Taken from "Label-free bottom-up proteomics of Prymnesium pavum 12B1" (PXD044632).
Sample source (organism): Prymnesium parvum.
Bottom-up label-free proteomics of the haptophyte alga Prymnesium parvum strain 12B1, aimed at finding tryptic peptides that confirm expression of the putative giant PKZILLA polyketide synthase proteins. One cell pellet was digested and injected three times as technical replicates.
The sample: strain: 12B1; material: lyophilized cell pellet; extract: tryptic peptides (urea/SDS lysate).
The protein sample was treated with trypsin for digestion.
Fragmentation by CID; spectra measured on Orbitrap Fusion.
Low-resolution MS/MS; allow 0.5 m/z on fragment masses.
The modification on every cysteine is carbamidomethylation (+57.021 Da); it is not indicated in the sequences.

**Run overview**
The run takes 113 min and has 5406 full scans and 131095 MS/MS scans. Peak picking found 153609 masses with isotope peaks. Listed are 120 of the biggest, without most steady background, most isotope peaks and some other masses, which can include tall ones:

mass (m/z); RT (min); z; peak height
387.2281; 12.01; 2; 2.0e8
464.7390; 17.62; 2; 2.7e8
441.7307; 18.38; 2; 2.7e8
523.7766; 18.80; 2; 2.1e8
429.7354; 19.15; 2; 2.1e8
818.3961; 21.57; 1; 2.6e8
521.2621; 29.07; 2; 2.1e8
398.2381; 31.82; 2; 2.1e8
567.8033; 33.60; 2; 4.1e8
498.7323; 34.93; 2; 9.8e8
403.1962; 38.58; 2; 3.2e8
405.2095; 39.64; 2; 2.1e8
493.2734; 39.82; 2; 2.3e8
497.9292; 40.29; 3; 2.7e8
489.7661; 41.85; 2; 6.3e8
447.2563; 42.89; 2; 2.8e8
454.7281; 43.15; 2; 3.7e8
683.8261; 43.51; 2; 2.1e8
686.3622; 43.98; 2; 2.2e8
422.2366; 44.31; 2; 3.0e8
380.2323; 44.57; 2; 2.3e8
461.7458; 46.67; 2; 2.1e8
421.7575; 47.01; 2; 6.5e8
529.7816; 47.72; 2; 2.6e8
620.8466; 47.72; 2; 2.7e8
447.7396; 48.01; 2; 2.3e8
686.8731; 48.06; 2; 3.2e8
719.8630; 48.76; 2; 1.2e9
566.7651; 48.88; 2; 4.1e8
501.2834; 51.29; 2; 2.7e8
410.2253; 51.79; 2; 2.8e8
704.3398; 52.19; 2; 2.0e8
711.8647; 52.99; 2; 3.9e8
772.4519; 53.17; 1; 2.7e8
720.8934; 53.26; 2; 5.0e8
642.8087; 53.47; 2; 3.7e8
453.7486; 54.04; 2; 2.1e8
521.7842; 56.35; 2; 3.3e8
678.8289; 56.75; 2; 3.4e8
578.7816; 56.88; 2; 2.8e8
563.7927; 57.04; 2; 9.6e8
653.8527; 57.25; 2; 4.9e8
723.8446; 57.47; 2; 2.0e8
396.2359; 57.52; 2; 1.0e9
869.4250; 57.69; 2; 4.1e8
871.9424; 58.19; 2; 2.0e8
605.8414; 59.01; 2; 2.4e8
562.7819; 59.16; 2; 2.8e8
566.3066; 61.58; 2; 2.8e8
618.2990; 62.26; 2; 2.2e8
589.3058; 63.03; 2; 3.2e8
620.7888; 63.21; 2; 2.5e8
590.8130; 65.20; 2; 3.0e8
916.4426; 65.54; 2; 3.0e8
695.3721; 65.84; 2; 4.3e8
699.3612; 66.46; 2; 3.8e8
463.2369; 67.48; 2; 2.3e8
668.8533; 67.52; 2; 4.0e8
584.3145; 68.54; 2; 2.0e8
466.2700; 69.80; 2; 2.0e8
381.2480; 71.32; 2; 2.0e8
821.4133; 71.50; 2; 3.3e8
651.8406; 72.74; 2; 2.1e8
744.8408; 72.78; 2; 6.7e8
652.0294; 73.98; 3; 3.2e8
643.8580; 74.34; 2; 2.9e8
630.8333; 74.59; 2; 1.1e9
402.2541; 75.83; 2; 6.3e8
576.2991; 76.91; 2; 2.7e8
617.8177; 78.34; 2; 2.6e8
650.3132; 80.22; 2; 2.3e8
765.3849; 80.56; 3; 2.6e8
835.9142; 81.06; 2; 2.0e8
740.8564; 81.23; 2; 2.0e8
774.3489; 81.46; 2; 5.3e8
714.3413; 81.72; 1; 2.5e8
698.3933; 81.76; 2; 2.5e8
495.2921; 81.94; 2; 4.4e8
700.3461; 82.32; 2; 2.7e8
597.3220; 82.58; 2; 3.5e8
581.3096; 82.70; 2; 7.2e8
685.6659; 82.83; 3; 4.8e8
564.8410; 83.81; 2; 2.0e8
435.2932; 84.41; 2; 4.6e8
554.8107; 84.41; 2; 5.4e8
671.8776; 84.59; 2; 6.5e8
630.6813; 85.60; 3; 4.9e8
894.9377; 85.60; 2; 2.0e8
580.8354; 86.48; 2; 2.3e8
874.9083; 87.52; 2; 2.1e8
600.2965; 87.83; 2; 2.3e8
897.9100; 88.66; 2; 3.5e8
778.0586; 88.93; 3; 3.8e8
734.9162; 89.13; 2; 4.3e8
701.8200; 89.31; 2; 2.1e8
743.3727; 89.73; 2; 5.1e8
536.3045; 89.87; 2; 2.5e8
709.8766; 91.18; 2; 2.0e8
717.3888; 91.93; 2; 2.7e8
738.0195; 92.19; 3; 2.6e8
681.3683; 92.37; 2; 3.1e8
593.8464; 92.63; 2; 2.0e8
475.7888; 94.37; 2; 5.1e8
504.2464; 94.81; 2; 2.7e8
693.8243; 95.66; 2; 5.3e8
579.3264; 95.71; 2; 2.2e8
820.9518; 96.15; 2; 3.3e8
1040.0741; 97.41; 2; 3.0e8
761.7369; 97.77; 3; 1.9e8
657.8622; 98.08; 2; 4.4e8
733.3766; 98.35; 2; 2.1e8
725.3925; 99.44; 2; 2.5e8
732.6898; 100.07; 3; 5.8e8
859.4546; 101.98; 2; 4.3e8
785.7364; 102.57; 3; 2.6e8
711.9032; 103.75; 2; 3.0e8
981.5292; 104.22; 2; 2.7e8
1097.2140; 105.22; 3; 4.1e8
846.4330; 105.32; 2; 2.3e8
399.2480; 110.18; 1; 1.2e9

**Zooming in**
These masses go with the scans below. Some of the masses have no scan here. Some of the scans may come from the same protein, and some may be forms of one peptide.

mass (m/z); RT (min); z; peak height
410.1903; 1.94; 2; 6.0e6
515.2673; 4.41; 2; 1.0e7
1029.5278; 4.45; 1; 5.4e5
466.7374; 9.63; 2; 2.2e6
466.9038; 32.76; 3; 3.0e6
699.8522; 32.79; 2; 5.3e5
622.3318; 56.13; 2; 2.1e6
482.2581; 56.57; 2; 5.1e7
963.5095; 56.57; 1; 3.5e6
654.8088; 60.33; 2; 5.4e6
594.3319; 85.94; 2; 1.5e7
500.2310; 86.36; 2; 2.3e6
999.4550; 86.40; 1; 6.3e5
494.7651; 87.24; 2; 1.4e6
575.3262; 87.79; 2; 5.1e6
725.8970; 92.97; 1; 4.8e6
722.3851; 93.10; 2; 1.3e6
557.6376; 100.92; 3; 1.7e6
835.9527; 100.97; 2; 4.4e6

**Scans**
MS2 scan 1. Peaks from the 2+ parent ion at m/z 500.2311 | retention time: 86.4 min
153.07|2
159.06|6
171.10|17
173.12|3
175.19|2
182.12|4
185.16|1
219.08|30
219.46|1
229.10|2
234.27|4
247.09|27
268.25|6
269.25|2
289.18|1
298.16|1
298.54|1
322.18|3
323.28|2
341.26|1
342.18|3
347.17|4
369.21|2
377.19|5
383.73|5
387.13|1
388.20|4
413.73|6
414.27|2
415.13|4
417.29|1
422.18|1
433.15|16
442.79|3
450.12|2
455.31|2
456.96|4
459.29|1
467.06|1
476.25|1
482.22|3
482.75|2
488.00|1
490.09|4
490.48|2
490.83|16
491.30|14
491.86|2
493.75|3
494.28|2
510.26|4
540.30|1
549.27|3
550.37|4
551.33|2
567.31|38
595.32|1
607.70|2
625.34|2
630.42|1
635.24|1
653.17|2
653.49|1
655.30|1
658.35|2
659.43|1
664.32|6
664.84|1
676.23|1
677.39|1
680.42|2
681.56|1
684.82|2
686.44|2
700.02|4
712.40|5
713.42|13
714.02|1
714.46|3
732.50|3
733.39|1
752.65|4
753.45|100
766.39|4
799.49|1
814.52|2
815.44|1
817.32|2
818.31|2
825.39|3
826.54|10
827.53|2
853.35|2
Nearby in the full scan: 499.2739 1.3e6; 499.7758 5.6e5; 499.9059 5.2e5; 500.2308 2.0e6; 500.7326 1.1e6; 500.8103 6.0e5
Fragment matches:
m/z 234.27: y2
m/z 347.17: y3
m/z 510.26: y4
m/z 567.31: y5
m/z 753.45: y6
m/z 377.19: y6++
m/z 442.79: y7++
m/z 247.09: b2
m/z 433.15: b3
m/z 490.09: b4
m/z 766.39: b6
m/z 549.27: y5-H2O
m/z 550.37: y5-NH3
m/z 229.10: b2-H2O
m/z 415.13: b3-H2O
m/z 219.08: a2
m/z 825.39: a7
m/z 491.30: precursor-H2O++
m/z 159.06: immonium W
m/z 551.33: y5-NH3 13C
First choice: DMWGYISK 99%
Source protein: Adenylosuccinate lyase (AB1Y20_004926, A0AB34IXG3)

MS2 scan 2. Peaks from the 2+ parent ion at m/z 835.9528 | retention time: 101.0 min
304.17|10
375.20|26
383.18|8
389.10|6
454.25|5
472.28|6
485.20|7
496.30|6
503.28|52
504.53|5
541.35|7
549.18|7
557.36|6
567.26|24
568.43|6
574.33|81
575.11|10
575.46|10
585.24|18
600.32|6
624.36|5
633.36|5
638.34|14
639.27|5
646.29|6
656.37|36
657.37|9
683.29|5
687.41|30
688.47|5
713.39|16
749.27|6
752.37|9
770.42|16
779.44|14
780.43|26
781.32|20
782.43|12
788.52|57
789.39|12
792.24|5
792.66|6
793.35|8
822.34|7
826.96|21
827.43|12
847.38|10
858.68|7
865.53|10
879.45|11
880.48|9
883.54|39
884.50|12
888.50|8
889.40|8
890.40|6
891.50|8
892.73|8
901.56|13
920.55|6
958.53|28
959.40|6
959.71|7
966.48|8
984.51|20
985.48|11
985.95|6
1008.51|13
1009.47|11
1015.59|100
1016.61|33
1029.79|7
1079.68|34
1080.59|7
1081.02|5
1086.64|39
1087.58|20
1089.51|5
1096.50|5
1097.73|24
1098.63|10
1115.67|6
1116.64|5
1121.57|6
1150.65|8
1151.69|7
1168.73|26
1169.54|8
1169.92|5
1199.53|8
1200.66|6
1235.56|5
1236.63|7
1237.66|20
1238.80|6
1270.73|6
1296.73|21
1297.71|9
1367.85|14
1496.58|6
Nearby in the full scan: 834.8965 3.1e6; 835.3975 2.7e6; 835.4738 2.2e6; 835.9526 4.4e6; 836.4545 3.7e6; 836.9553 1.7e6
Fragment matches:
m/z 304.17: y2
m/z 375.20: y3
m/z 503.28: y4
m/z 574.33: y5
m/z 687.41: y6
m/z 788.52: y7
m/z 901.56: y8
m/z 958.53: y9
m/z 1015.59: y10
m/z 1086.64: y11
m/z 600.32: y12++
m/z 1270.73: y13
m/z 472.28: b5
m/z 585.24: b6
m/z 656.37: b7
m/z 713.39: b8
m/z 770.42: b9
m/z 883.54: b10
m/z 984.51: b11
m/z 1097.73: b12
m/z 1168.73: b13
m/z 1296.73: b14
m/z 1367.85: b15
m/z 485.20: y4-H2O
m/z 383.18: b4-H2O
m/z 454.25: b5-H2O
m/z 567.26: b6-H2O
m/z 638.34: b7-H2O
m/z 752.37: b9-H2O
m/z 865.53: b10-H2O
m/z 966.48: b11-H2O
m/z 1079.68: b12-H2O
m/z 1150.65: b13-H2O
m/z 826.96: precursor-H2O++
m/z 568.43: b6-H2O 13C
m/z 639.27: b7-H2O 13C
m/z 657.37: b7 13C
m/z 688.47: y6 13C
m/z 789.39: y7 13C
m/z 959.40: y9 13C
m/z 985.48: b11 13C
m/z 1016.61: y10 13C
m/z 1080.59: b12-H2O 13C
m/z 1087.58: y11 13C
m/z 1098.63: b12 13C
m/z 1151.69: b13-H2O 13C
m/z 1169.54: b13 13C
m/z 1297.71: b14 13C
First choice: ASLEALAGGLTLAQAER 99%
Source protein: Adenylosuccinate lyase (AB1Y20_004926, A0AB34IXG3)

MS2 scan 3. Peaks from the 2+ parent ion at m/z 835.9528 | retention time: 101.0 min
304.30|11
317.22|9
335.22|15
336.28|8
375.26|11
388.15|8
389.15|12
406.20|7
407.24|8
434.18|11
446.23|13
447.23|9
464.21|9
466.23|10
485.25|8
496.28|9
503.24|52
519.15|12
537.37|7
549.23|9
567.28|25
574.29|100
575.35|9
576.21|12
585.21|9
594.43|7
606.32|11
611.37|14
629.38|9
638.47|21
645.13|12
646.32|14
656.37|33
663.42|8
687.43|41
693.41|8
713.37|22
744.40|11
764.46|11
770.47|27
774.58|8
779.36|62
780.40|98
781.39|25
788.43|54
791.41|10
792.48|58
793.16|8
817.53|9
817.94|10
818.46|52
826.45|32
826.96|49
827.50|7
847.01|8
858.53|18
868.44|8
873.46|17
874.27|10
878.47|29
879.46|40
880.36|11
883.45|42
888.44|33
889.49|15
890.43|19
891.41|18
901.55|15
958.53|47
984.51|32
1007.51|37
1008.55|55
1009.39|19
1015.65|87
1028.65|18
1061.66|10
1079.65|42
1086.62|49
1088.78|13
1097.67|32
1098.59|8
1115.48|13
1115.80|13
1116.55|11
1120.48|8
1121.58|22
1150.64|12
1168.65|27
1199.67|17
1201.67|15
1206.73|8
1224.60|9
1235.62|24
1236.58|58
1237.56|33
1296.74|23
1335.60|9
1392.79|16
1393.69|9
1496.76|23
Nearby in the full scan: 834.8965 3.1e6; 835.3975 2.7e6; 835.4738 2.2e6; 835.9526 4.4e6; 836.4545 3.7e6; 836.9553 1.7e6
The same precursor as scan 2 and at about the same time. The peaks in common include scan 2's y4, y5, y6, y7, y8, y9, y10 and y11.
Fragment matches:
m/z 304.30: y2
m/z 375.26: y3
m/z 503.24: y4
m/z 574.29: y5
m/z 687.43: y6
m/z 788.43: y7
m/z 901.55: y8
m/z 958.53: y9
m/z 1015.65: y10
m/z 1086.62: y11
m/z 1199.67: y12
m/z 585.21: b6
m/z 656.37: b7
m/z 713.37: b8
m/z 883.45: b10
m/z 984.51: b11
m/z 1097.67: b12
m/z 1168.65: b13
m/z 1296.74: b14
m/z 1496.76: b16
m/z 485.25: y4-H2O
m/z 567.28: b6-H2O
m/z 1079.65: b12-H2O
m/z 1150.64: b13-H2O
m/z 770.47: b9 or y7-H2O
m/z 826.96: precursor-H2O++
m/z 575.35: y5 13C
m/z 1098.59: b12 13C
First choice: ASLEALAGGLTLAQAER 99%
Source protein: Adenylosuccinate lyase (AB1Y20_004926, A0AB34IXG3)

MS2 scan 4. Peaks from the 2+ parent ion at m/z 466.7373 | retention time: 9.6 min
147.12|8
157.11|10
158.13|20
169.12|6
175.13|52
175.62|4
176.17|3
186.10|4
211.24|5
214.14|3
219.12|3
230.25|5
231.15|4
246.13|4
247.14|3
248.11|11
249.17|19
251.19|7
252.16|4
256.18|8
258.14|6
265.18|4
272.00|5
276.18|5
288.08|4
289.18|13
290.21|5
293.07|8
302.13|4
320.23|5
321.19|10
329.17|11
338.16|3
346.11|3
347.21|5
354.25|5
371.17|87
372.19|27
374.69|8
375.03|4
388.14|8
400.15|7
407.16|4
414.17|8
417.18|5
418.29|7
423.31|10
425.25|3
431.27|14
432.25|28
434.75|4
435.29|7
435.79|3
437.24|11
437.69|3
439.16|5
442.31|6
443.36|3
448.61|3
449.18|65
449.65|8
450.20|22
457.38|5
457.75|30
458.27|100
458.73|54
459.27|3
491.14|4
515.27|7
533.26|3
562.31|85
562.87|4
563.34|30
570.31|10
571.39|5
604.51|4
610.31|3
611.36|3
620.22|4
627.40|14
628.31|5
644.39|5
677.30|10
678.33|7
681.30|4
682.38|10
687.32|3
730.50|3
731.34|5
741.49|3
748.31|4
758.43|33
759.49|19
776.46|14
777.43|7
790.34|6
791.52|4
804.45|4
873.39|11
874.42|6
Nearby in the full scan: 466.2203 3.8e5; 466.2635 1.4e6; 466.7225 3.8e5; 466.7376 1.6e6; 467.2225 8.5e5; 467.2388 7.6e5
Fragment matches:
m/z 175.13: y1
m/z 562.31: y5
m/z 677.30: y6
m/z 776.46: y7
m/z 256.18: b2
m/z 371.17: b3
m/z 442.31: b4
m/z 570.31: b5
m/z 627.40: b6
m/z 758.43: b7
m/z 157.11: y1-H2O
m/z 158.13: y1-NH3
m/z 289.18: y2-NH3
m/z 354.25: b3-NH3
m/z 425.25: b4-NH3
m/z 610.31: b6-NH3
m/z 457.75: precursor-H2O++
m/z 372.19: b3 13C
m/z 571.39: b5 13C
m/z 628.31: b6 13C
m/z 759.49: b7 13C
m/z 777.43: y7 13C
First choice: RVDAQGMR 99%
Source protein: Adenylosuccinate lyase (AB1Y20_004926, A0AB34IXG3)

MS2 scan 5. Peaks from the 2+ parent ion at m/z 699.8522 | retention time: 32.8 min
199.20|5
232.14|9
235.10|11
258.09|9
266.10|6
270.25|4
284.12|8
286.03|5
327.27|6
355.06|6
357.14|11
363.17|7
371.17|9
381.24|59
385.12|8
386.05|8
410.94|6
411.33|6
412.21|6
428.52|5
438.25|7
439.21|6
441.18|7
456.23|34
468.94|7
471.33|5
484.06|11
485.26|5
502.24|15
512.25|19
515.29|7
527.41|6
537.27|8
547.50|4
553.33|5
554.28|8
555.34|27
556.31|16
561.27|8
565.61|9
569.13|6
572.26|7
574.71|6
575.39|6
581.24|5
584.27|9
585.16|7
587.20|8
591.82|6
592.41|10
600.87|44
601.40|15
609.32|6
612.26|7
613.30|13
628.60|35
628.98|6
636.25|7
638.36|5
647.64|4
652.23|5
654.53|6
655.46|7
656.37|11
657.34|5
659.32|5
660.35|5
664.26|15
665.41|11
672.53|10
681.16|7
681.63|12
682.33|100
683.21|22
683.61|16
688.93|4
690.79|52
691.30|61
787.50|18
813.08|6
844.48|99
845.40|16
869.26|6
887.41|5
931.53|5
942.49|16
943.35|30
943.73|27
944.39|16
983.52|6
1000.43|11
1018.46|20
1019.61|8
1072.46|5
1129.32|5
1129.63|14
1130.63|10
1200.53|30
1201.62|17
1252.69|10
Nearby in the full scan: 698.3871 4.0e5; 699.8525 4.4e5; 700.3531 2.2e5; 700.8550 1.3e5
Fragment matches:
m/z 284.12: y2
m/z 381.24: y3
m/z 512.25: y4
m/z 613.30: y5
m/z 787.50: y7
m/z 844.48: y8
m/z 943.35: y9
m/z 1072.46: y10
m/z 1129.63: y11
m/z 1200.53: y12
m/z 600.87: y12++
m/z 199.20: b2
m/z 270.25: b3
m/z 327.27: b4
m/z 456.23: b5
m/z 555.34: b6
m/z 612.26: b7
m/z 887.41: b10
m/z 1018.46: b11
m/z 1252.69: b13
m/z 363.17: y3-H2O
m/z 438.25: b5-H2O
m/z 537.27: b6-H2O
m/z 1000.43: b11-H2O
m/z 527.41: a6
m/z 691.30: precursor-H2O++
m/z 845.40: y8 13C
m/z 1019.61: b11 13C
m/z 1130.63: y11 13C
m/z 1201.62: y12 13C
First choice: VVAGEVGSSTMPHK 99%
Source protein: Adenylosuccinate lyase (AB1Y20_004926, A0AB34IXG3)

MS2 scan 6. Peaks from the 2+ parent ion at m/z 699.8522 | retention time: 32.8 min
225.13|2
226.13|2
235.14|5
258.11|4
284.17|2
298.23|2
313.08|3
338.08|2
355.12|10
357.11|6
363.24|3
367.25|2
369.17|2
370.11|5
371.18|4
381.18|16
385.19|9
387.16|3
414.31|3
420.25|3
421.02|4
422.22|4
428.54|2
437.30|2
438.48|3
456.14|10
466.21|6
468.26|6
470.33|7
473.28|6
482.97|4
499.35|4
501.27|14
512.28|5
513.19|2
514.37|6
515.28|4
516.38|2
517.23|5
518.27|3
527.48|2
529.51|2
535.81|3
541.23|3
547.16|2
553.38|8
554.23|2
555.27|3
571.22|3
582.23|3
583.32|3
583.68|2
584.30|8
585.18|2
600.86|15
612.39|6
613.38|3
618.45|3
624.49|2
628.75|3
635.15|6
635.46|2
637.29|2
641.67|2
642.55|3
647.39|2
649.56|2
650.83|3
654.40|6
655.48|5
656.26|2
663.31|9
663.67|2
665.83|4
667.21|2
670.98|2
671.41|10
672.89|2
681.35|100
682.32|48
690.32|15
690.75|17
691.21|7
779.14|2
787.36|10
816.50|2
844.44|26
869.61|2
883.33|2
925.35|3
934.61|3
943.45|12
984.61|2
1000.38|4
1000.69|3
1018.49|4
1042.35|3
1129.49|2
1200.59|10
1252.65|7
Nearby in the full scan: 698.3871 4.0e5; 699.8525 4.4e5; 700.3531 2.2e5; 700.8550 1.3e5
Same precursor as scan 5 and at about the same time. Shared peaks include that scan's y3, y4, y7, y8, y9, y11, y12 and y12++.
Fragment matches:
m/z 284.17: y2
m/z 381.18: y3
m/z 512.28: y4
m/z 787.36: y7
m/z 844.44: y8
m/z 943.45: y9
m/z 1129.49: y11
m/z 1200.59: y12
m/z 600.86: y12++
m/z 456.14: b5
m/z 555.27: b6
m/z 612.39: b7
m/z 1018.49: b11
m/z 1252.65: b13
m/z 363.24: y3-H2O
m/z 385.19: y7-H2O++
m/z 681.35: b8-H2O
m/z 1000.38: b11-H2O
m/z 584.30: a7
m/z 671.41: a8
m/z 690.75: precursor-H2O++
m/z 682.32: b8-H2O 13C
First choice: VVAGEVGSSTMPHK 99%
Source protein: Adenylosuccinate lyase (AB1Y20_004926, A0AB34IXG3)

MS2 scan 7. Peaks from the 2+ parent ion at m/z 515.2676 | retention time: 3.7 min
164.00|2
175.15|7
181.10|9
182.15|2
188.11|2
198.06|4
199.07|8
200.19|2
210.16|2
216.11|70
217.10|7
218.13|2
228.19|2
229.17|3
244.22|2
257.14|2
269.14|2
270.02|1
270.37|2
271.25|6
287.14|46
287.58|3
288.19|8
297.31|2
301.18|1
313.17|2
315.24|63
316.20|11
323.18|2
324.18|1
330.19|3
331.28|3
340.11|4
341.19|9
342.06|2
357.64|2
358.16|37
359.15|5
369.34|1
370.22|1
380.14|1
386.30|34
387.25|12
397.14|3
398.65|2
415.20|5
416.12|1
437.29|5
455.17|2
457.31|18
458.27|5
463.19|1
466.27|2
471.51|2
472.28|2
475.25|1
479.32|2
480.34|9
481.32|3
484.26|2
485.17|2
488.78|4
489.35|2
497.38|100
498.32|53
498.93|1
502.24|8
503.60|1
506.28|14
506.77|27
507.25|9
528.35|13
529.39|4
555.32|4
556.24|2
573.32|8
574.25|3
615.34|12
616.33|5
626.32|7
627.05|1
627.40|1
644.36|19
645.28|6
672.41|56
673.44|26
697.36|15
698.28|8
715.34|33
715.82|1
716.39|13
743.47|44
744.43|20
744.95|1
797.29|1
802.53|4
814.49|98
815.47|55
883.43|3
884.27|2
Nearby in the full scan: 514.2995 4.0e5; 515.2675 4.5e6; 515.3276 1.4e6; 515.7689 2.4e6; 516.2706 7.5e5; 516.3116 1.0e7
Fragment matches:
m/z 315.24: y3
m/z 386.30: y4
m/z 457.31: y5
m/z 528.35: y6
m/z 615.34: y7
m/z 672.41: y8
m/z 743.47: y9
m/z 814.49: y10
m/z 216.11: b2
m/z 287.14: b3
m/z 358.16: b4
m/z 415.20: b5
m/z 502.24: b6
m/z 573.32: b7
m/z 644.36: b8
m/z 715.34: b9
m/z 883.43: b11
m/z 198.06: b2-H2O
m/z 199.07: b2-NH3
m/z 269.14: b3-H2O
m/z 340.11: b4-H2O
m/z 341.19: b4-NH3
m/z 397.14: b5-H2O
m/z 484.26: b6-H2O
m/z 555.32: b7-H2O
m/z 626.32: b8-H2O
m/z 697.36: b9-H2O
m/z 330.19: a4
m/z 506.28: precursor-H2O++
m/z 359.15: b4 13C
m/z 416.12: b5 13C
m/z 458.27: y5 13C
m/z 529.39: y6 13C
m/z 574.25: b7 13C
m/z 645.28: b8 13C
m/z 673.44: y8 13C
m/z 744.43: y9 13C
m/z 815.47: y10 13C
First choice: SQAAGSAAAPAK 99%
Source protein: 60S ribosomal protein L34 (AB1Y20_004793, A0AB34J077)

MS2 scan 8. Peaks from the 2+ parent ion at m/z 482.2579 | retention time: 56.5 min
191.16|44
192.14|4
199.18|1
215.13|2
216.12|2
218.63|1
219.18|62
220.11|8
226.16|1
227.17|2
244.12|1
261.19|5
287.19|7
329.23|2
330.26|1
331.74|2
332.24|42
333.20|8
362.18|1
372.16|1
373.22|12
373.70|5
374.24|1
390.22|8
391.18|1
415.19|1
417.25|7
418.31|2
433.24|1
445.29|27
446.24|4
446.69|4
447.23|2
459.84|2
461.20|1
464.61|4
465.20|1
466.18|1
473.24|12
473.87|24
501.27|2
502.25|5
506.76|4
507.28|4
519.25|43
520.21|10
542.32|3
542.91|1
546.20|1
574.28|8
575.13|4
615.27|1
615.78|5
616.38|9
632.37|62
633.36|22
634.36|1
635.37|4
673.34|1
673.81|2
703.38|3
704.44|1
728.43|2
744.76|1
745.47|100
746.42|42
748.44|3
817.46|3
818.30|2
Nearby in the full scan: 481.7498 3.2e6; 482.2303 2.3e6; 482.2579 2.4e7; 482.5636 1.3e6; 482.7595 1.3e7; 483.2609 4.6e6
Fragment matches:
m/z 261.19: y2
m/z 390.22: y3
m/z 519.25: y4
m/z 632.37: y5
m/z 745.47: y6
m/z 219.18: b2
m/z 332.24: b3
m/z 445.29: b4
m/z 574.28: b5
m/z 703.38: b6
m/z 817.46: b7
m/z 502.25: y4-NH3
m/z 191.16: a2
m/z 373.22: y3-NH3 or y6++
m/z 473.24: precursor-H2O++
m/z 391.18: y3 13C
m/z 446.24: b4 13C
m/z 520.21: y4 13C
m/z 575.13: b5 13C
m/z 633.36: y5 13C
m/z 704.44: b6 13C
m/z 746.42: y6 13C
m/z 818.30: b7 13C
First choice: AFLIEENK 99%
Source protein: 60S ribosomal protein L34 (AB1Y20_004793, A0AB34J077)

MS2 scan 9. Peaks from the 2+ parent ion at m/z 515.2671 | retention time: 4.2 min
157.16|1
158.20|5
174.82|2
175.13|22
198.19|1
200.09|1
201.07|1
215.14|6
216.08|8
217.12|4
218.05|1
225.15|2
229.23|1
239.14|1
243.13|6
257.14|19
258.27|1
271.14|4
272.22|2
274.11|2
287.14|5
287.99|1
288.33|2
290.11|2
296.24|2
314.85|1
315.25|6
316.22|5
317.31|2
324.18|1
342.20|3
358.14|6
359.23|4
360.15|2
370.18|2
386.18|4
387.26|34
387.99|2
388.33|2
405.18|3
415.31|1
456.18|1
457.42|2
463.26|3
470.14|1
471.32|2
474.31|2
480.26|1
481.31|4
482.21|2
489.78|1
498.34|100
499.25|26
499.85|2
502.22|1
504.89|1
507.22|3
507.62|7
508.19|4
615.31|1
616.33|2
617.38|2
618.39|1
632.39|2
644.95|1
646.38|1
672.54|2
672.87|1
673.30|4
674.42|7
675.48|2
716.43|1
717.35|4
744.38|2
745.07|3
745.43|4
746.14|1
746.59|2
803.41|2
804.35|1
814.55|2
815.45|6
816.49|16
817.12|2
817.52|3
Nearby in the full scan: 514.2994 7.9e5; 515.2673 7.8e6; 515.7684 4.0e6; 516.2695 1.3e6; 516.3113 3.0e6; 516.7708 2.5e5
Same precursor as scan 7. Recurring here: scan 7's b2, b3, b4, y3, y4 and y10.
Fragment matches:
m/z 315.25: y3
m/z 386.18: y4
m/z 814.55: y10
m/z 216.08: b2
m/z 287.14: b3
m/z 358.14: b4
m/z 387.26: a5
First choice: SQAAGSAAAPAK 90%
Source protein: 60S ribosomal protein L34 (AB1Y20_004793, A0AB34J077)

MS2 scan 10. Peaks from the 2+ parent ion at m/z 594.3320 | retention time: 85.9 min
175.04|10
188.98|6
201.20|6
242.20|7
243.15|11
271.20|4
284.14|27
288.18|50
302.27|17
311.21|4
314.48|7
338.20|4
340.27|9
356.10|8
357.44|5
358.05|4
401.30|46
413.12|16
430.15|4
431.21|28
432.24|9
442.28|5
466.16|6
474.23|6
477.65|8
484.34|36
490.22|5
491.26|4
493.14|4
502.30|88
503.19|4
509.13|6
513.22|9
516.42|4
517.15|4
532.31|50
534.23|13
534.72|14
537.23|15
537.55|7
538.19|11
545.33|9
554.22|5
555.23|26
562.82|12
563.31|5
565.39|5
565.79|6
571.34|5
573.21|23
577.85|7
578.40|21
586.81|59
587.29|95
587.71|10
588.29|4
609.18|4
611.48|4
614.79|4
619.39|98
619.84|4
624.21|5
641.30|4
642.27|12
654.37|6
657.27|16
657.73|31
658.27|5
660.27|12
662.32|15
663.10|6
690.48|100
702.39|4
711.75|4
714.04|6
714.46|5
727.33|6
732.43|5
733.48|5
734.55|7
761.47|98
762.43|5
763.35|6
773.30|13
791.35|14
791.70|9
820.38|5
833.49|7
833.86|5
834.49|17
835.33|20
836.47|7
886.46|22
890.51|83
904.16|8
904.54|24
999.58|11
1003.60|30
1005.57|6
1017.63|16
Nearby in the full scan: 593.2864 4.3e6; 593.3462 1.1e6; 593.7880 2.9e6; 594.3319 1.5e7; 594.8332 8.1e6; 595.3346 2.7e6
Fragment matches: -
First choice: no reliable match

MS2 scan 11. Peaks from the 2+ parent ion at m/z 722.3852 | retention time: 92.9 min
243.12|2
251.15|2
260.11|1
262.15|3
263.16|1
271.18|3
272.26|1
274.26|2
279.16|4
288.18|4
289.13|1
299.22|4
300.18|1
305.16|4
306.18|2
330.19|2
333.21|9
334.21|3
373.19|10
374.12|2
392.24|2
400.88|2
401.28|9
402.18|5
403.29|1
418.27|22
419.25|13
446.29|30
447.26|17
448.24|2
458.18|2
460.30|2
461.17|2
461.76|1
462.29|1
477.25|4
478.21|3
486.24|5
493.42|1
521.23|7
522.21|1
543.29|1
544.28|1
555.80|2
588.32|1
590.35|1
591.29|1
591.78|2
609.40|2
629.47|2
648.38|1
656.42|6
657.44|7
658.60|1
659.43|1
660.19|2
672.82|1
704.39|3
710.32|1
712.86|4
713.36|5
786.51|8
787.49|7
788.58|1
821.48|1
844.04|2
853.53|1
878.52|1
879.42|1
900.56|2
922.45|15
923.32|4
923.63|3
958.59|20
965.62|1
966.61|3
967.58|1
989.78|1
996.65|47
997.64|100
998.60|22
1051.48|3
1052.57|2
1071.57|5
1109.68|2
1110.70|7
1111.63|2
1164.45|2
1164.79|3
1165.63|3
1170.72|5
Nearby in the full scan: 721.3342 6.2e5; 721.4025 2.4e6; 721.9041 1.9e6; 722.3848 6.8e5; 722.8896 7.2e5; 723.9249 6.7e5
Fragment matches:
m/z 460.30: y4
m/z 958.59: y9
m/z 1071.57: y10
m/z 1170.72: y11
m/z 274.26: b2
m/z 373.19: b3
m/z 486.24: b4
m/z 966.61: b9-H2O
m/z 713.36: precursor-H2O++
m/z 374.12: b3 13C
m/z 967.58: b9-H2O 13C
First choice: LCVLPAMAQIEAK 90%
Source protein: Adenylosuccinate lyase (AB1Y20_004926, A0AB34IXG3)

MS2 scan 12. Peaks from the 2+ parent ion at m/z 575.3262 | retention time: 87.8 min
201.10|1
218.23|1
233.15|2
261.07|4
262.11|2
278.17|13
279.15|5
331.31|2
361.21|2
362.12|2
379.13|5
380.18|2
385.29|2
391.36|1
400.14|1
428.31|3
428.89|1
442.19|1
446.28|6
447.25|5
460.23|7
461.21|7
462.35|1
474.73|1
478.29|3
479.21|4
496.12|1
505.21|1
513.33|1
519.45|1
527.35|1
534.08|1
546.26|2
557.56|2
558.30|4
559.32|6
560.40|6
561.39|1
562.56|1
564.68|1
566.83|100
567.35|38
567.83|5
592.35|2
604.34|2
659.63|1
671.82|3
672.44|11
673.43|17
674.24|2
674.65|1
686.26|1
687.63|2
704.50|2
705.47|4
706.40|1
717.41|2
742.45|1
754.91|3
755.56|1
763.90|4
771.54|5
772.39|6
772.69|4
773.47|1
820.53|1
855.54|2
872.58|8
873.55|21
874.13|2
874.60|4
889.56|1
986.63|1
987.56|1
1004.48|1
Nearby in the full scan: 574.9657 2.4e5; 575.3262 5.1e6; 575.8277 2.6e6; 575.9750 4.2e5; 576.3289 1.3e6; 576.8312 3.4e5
Fragment matches:
m/z 446.28: y4
m/z 559.32: y5
m/z 672.44: y6
m/z 771.54: y7
m/z 872.58: y8
m/z 278.17: b2
m/z 379.13: b3
m/z 478.29: b4
m/z 704.50: b6
m/z 428.31: y4-H2O
m/z 855.54: y8-NH3
m/z 261.07: b2-NH3
m/z 460.23: b4-H2O
m/z 380.18: b3 13C
First choice: YNTVLLDLAK 99%
Source protein: Adenylosuccinate lyase (AB1Y20_004926, A0AB34IXG3)

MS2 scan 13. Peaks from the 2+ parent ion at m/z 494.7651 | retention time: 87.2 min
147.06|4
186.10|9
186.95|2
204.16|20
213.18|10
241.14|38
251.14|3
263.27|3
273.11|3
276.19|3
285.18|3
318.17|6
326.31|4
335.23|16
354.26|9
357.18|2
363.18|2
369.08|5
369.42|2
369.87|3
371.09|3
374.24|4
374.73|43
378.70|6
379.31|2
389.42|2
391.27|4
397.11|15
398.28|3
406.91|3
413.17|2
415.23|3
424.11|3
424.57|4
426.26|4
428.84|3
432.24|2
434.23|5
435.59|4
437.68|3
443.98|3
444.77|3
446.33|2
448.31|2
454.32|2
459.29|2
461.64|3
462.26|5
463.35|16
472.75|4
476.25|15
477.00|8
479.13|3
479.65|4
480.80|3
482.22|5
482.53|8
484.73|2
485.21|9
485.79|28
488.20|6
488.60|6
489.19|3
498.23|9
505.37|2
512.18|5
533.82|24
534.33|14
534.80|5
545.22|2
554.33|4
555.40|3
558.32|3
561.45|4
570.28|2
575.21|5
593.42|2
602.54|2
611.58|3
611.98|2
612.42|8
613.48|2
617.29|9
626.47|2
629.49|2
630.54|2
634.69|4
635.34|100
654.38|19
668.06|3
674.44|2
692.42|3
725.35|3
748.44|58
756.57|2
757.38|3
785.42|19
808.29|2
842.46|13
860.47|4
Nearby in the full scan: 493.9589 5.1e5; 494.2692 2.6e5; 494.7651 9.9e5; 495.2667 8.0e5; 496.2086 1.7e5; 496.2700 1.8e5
Fragment matches:
m/z 147.06: y1
m/z 204.16: y2
m/z 335.23: y3
m/z 498.23: y4
m/z 635.34: y5
m/z 748.44: y6
m/z 374.73: y6++
m/z 241.14: b2
m/z 354.26: b3
m/z 654.38: b5
m/z 785.42: b6
m/z 842.46: b7
m/z 186.10: y2-H2O
m/z 617.29: y5-H2O
m/z 213.18: a2
m/z 326.31: a3
m/z 463.35: a4
m/z 485.79: precursor-H2O++
First choice: (fo)-LVLHYMGK 90%
Source protein: 60S ribosomal protein L34 (AB1Y20_004793, A0AB34J077)

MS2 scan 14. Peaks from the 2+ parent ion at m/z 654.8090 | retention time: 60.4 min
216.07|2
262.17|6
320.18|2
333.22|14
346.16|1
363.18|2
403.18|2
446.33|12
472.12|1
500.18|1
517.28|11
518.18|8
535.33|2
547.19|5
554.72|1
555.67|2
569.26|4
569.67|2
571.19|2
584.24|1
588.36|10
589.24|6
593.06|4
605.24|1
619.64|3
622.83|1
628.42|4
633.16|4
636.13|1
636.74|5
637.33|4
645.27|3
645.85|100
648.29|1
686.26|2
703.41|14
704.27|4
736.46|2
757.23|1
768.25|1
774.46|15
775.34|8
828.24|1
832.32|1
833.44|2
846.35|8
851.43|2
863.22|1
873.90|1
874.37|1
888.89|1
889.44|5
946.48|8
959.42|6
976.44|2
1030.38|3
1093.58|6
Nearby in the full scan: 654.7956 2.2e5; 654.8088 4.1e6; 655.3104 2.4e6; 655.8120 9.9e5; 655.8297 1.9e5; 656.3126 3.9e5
Fragment matches:
m/z 262.17: y2
m/z 333.22: y3
m/z 446.33: y4
m/z 588.36: y6
m/z 703.41: y7
m/z 774.46: y8
m/z 889.44: y9
m/z 946.48: y10
m/z 1093.58: y11
m/z 547.19: y11++
m/z 363.18: b3
m/z 846.35: b9-NH3
m/z 959.42: b10-NH3
m/z 1030.38: b11-NH3
m/z 517.28: y5 or b5-H2O
m/z 645.85: precursor-H2O++
First choice: QSFGDADAALASR 99%
Source protein: Adenylosuccinate lyase (AB1Y20_004926, A0AB34IXG3)

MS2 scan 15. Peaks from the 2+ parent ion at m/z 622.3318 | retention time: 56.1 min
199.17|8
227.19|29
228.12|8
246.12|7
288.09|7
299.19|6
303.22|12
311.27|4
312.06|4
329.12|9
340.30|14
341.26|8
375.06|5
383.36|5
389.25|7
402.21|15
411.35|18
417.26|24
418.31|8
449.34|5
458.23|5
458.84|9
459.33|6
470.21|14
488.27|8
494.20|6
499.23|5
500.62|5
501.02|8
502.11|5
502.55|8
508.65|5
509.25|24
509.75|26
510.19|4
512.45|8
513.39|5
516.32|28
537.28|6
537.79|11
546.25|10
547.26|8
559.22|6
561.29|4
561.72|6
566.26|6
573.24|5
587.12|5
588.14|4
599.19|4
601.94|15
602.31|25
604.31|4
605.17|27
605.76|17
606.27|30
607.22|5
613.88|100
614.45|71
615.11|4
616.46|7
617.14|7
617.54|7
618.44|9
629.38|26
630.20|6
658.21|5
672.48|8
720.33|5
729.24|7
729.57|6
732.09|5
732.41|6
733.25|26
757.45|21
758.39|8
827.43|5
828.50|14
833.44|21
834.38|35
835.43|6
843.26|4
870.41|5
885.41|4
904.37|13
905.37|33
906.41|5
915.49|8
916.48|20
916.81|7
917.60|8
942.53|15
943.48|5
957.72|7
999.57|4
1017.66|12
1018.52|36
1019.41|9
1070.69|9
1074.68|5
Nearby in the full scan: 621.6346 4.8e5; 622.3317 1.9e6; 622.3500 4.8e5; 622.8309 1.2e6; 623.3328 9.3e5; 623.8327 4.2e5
Fragment matches:
m/z 246.12: y2
m/z 417.26: y4
m/z 546.25: y5
m/z 732.41: y7
m/z 833.44: y8
m/z 904.37: y9
m/z 1017.66: y10
m/z 509.25: y10++
m/z 227.19: b2
m/z 340.30: b3
m/z 411.35: b4
m/z 512.45: b5
m/z 827.43: b8
m/z 999.57: y10-H2O
m/z 199.17: a2
m/z 383.36: a4
m/z 418.31: y4 13C
First choice: LLLATDAEGNAR 99%
Source protein: RRM domain-containing protein (AB1Y20_001944, A0AB34JA90)

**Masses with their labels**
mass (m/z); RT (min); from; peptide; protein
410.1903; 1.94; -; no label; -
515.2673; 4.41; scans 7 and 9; SQAAGSAAAPAK; 60S ribosomal protein L34 (A0AB34J077)
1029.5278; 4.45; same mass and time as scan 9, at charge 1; SQAAGSAAAPAK; 60S ribosomal protein L34 (A0AB34J077)
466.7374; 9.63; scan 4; RVDAQGMR; Adenylosuccinate lyase (A0AB34IXG3)
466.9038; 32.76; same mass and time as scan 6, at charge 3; VVAGEVGSSTMPHK; Adenylosuccinate lyase (A0AB34IXG3)
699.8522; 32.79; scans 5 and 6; VVAGEVGSSTMPHK; Adenylosuccinate lyase (A0AB34IXG3)
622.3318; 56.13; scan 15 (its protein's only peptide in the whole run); LLLATDAEGNAR; RRM domain-containing protein (A0AB34JA90) (rests on one peptide)
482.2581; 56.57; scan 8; AFLIEENK; 60S ribosomal protein L34 (A0AB34J077)
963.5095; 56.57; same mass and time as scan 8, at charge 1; AFLIEENK; 60S ribosomal protein L34 (A0AB34J077)
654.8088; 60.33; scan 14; QSFGDADAALASR; Adenylosuccinate lyase (A0AB34IXG3)
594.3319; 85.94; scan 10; no label; -
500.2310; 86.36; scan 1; DMWGYISK; Adenylosuccinate lyase (A0AB34IXG3)
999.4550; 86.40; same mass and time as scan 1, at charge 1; DMWGYISK; Adenylosuccinate lyase (A0AB34IXG3)
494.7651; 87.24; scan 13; (fo)-LVLHYMGK; 60S ribosomal protein L34 (A0AB34J077)
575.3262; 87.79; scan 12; YNTVLLDLAK; Adenylosuccinate lyase (A0AB34IXG3)
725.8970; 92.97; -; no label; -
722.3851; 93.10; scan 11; LCVLPAMAQIEAK; Adenylosuccinate lyase (A0AB34IXG3)
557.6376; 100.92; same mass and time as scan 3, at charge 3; ASLEALAGGLTLAQAER; Adenylosuccinate lyase (A0AB34IXG3)
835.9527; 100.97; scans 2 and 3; ASLEALAGGLTLAQAER; Adenylosuccinate lyase (A0AB34IXG3)

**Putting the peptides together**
- Scans 1, 2, 3, 4, 5, 6, 11, 12 and 14: 7 peptides of Adenylosuccinate lyase (AB1Y20_004926, A0AB34IXG3). These scans cover residues 67-83, 104-116, 144-156, 267-284, 291-304 and 416-423 of its 458 residues.
- Scans 7, 8, 9 and 13: 3 peptides of 60S ribosomal protein L34 (AB1Y20_004793, A0AB34J077). These scans cover residues 30-37, 94-101 and 109-120 of its 120 residues.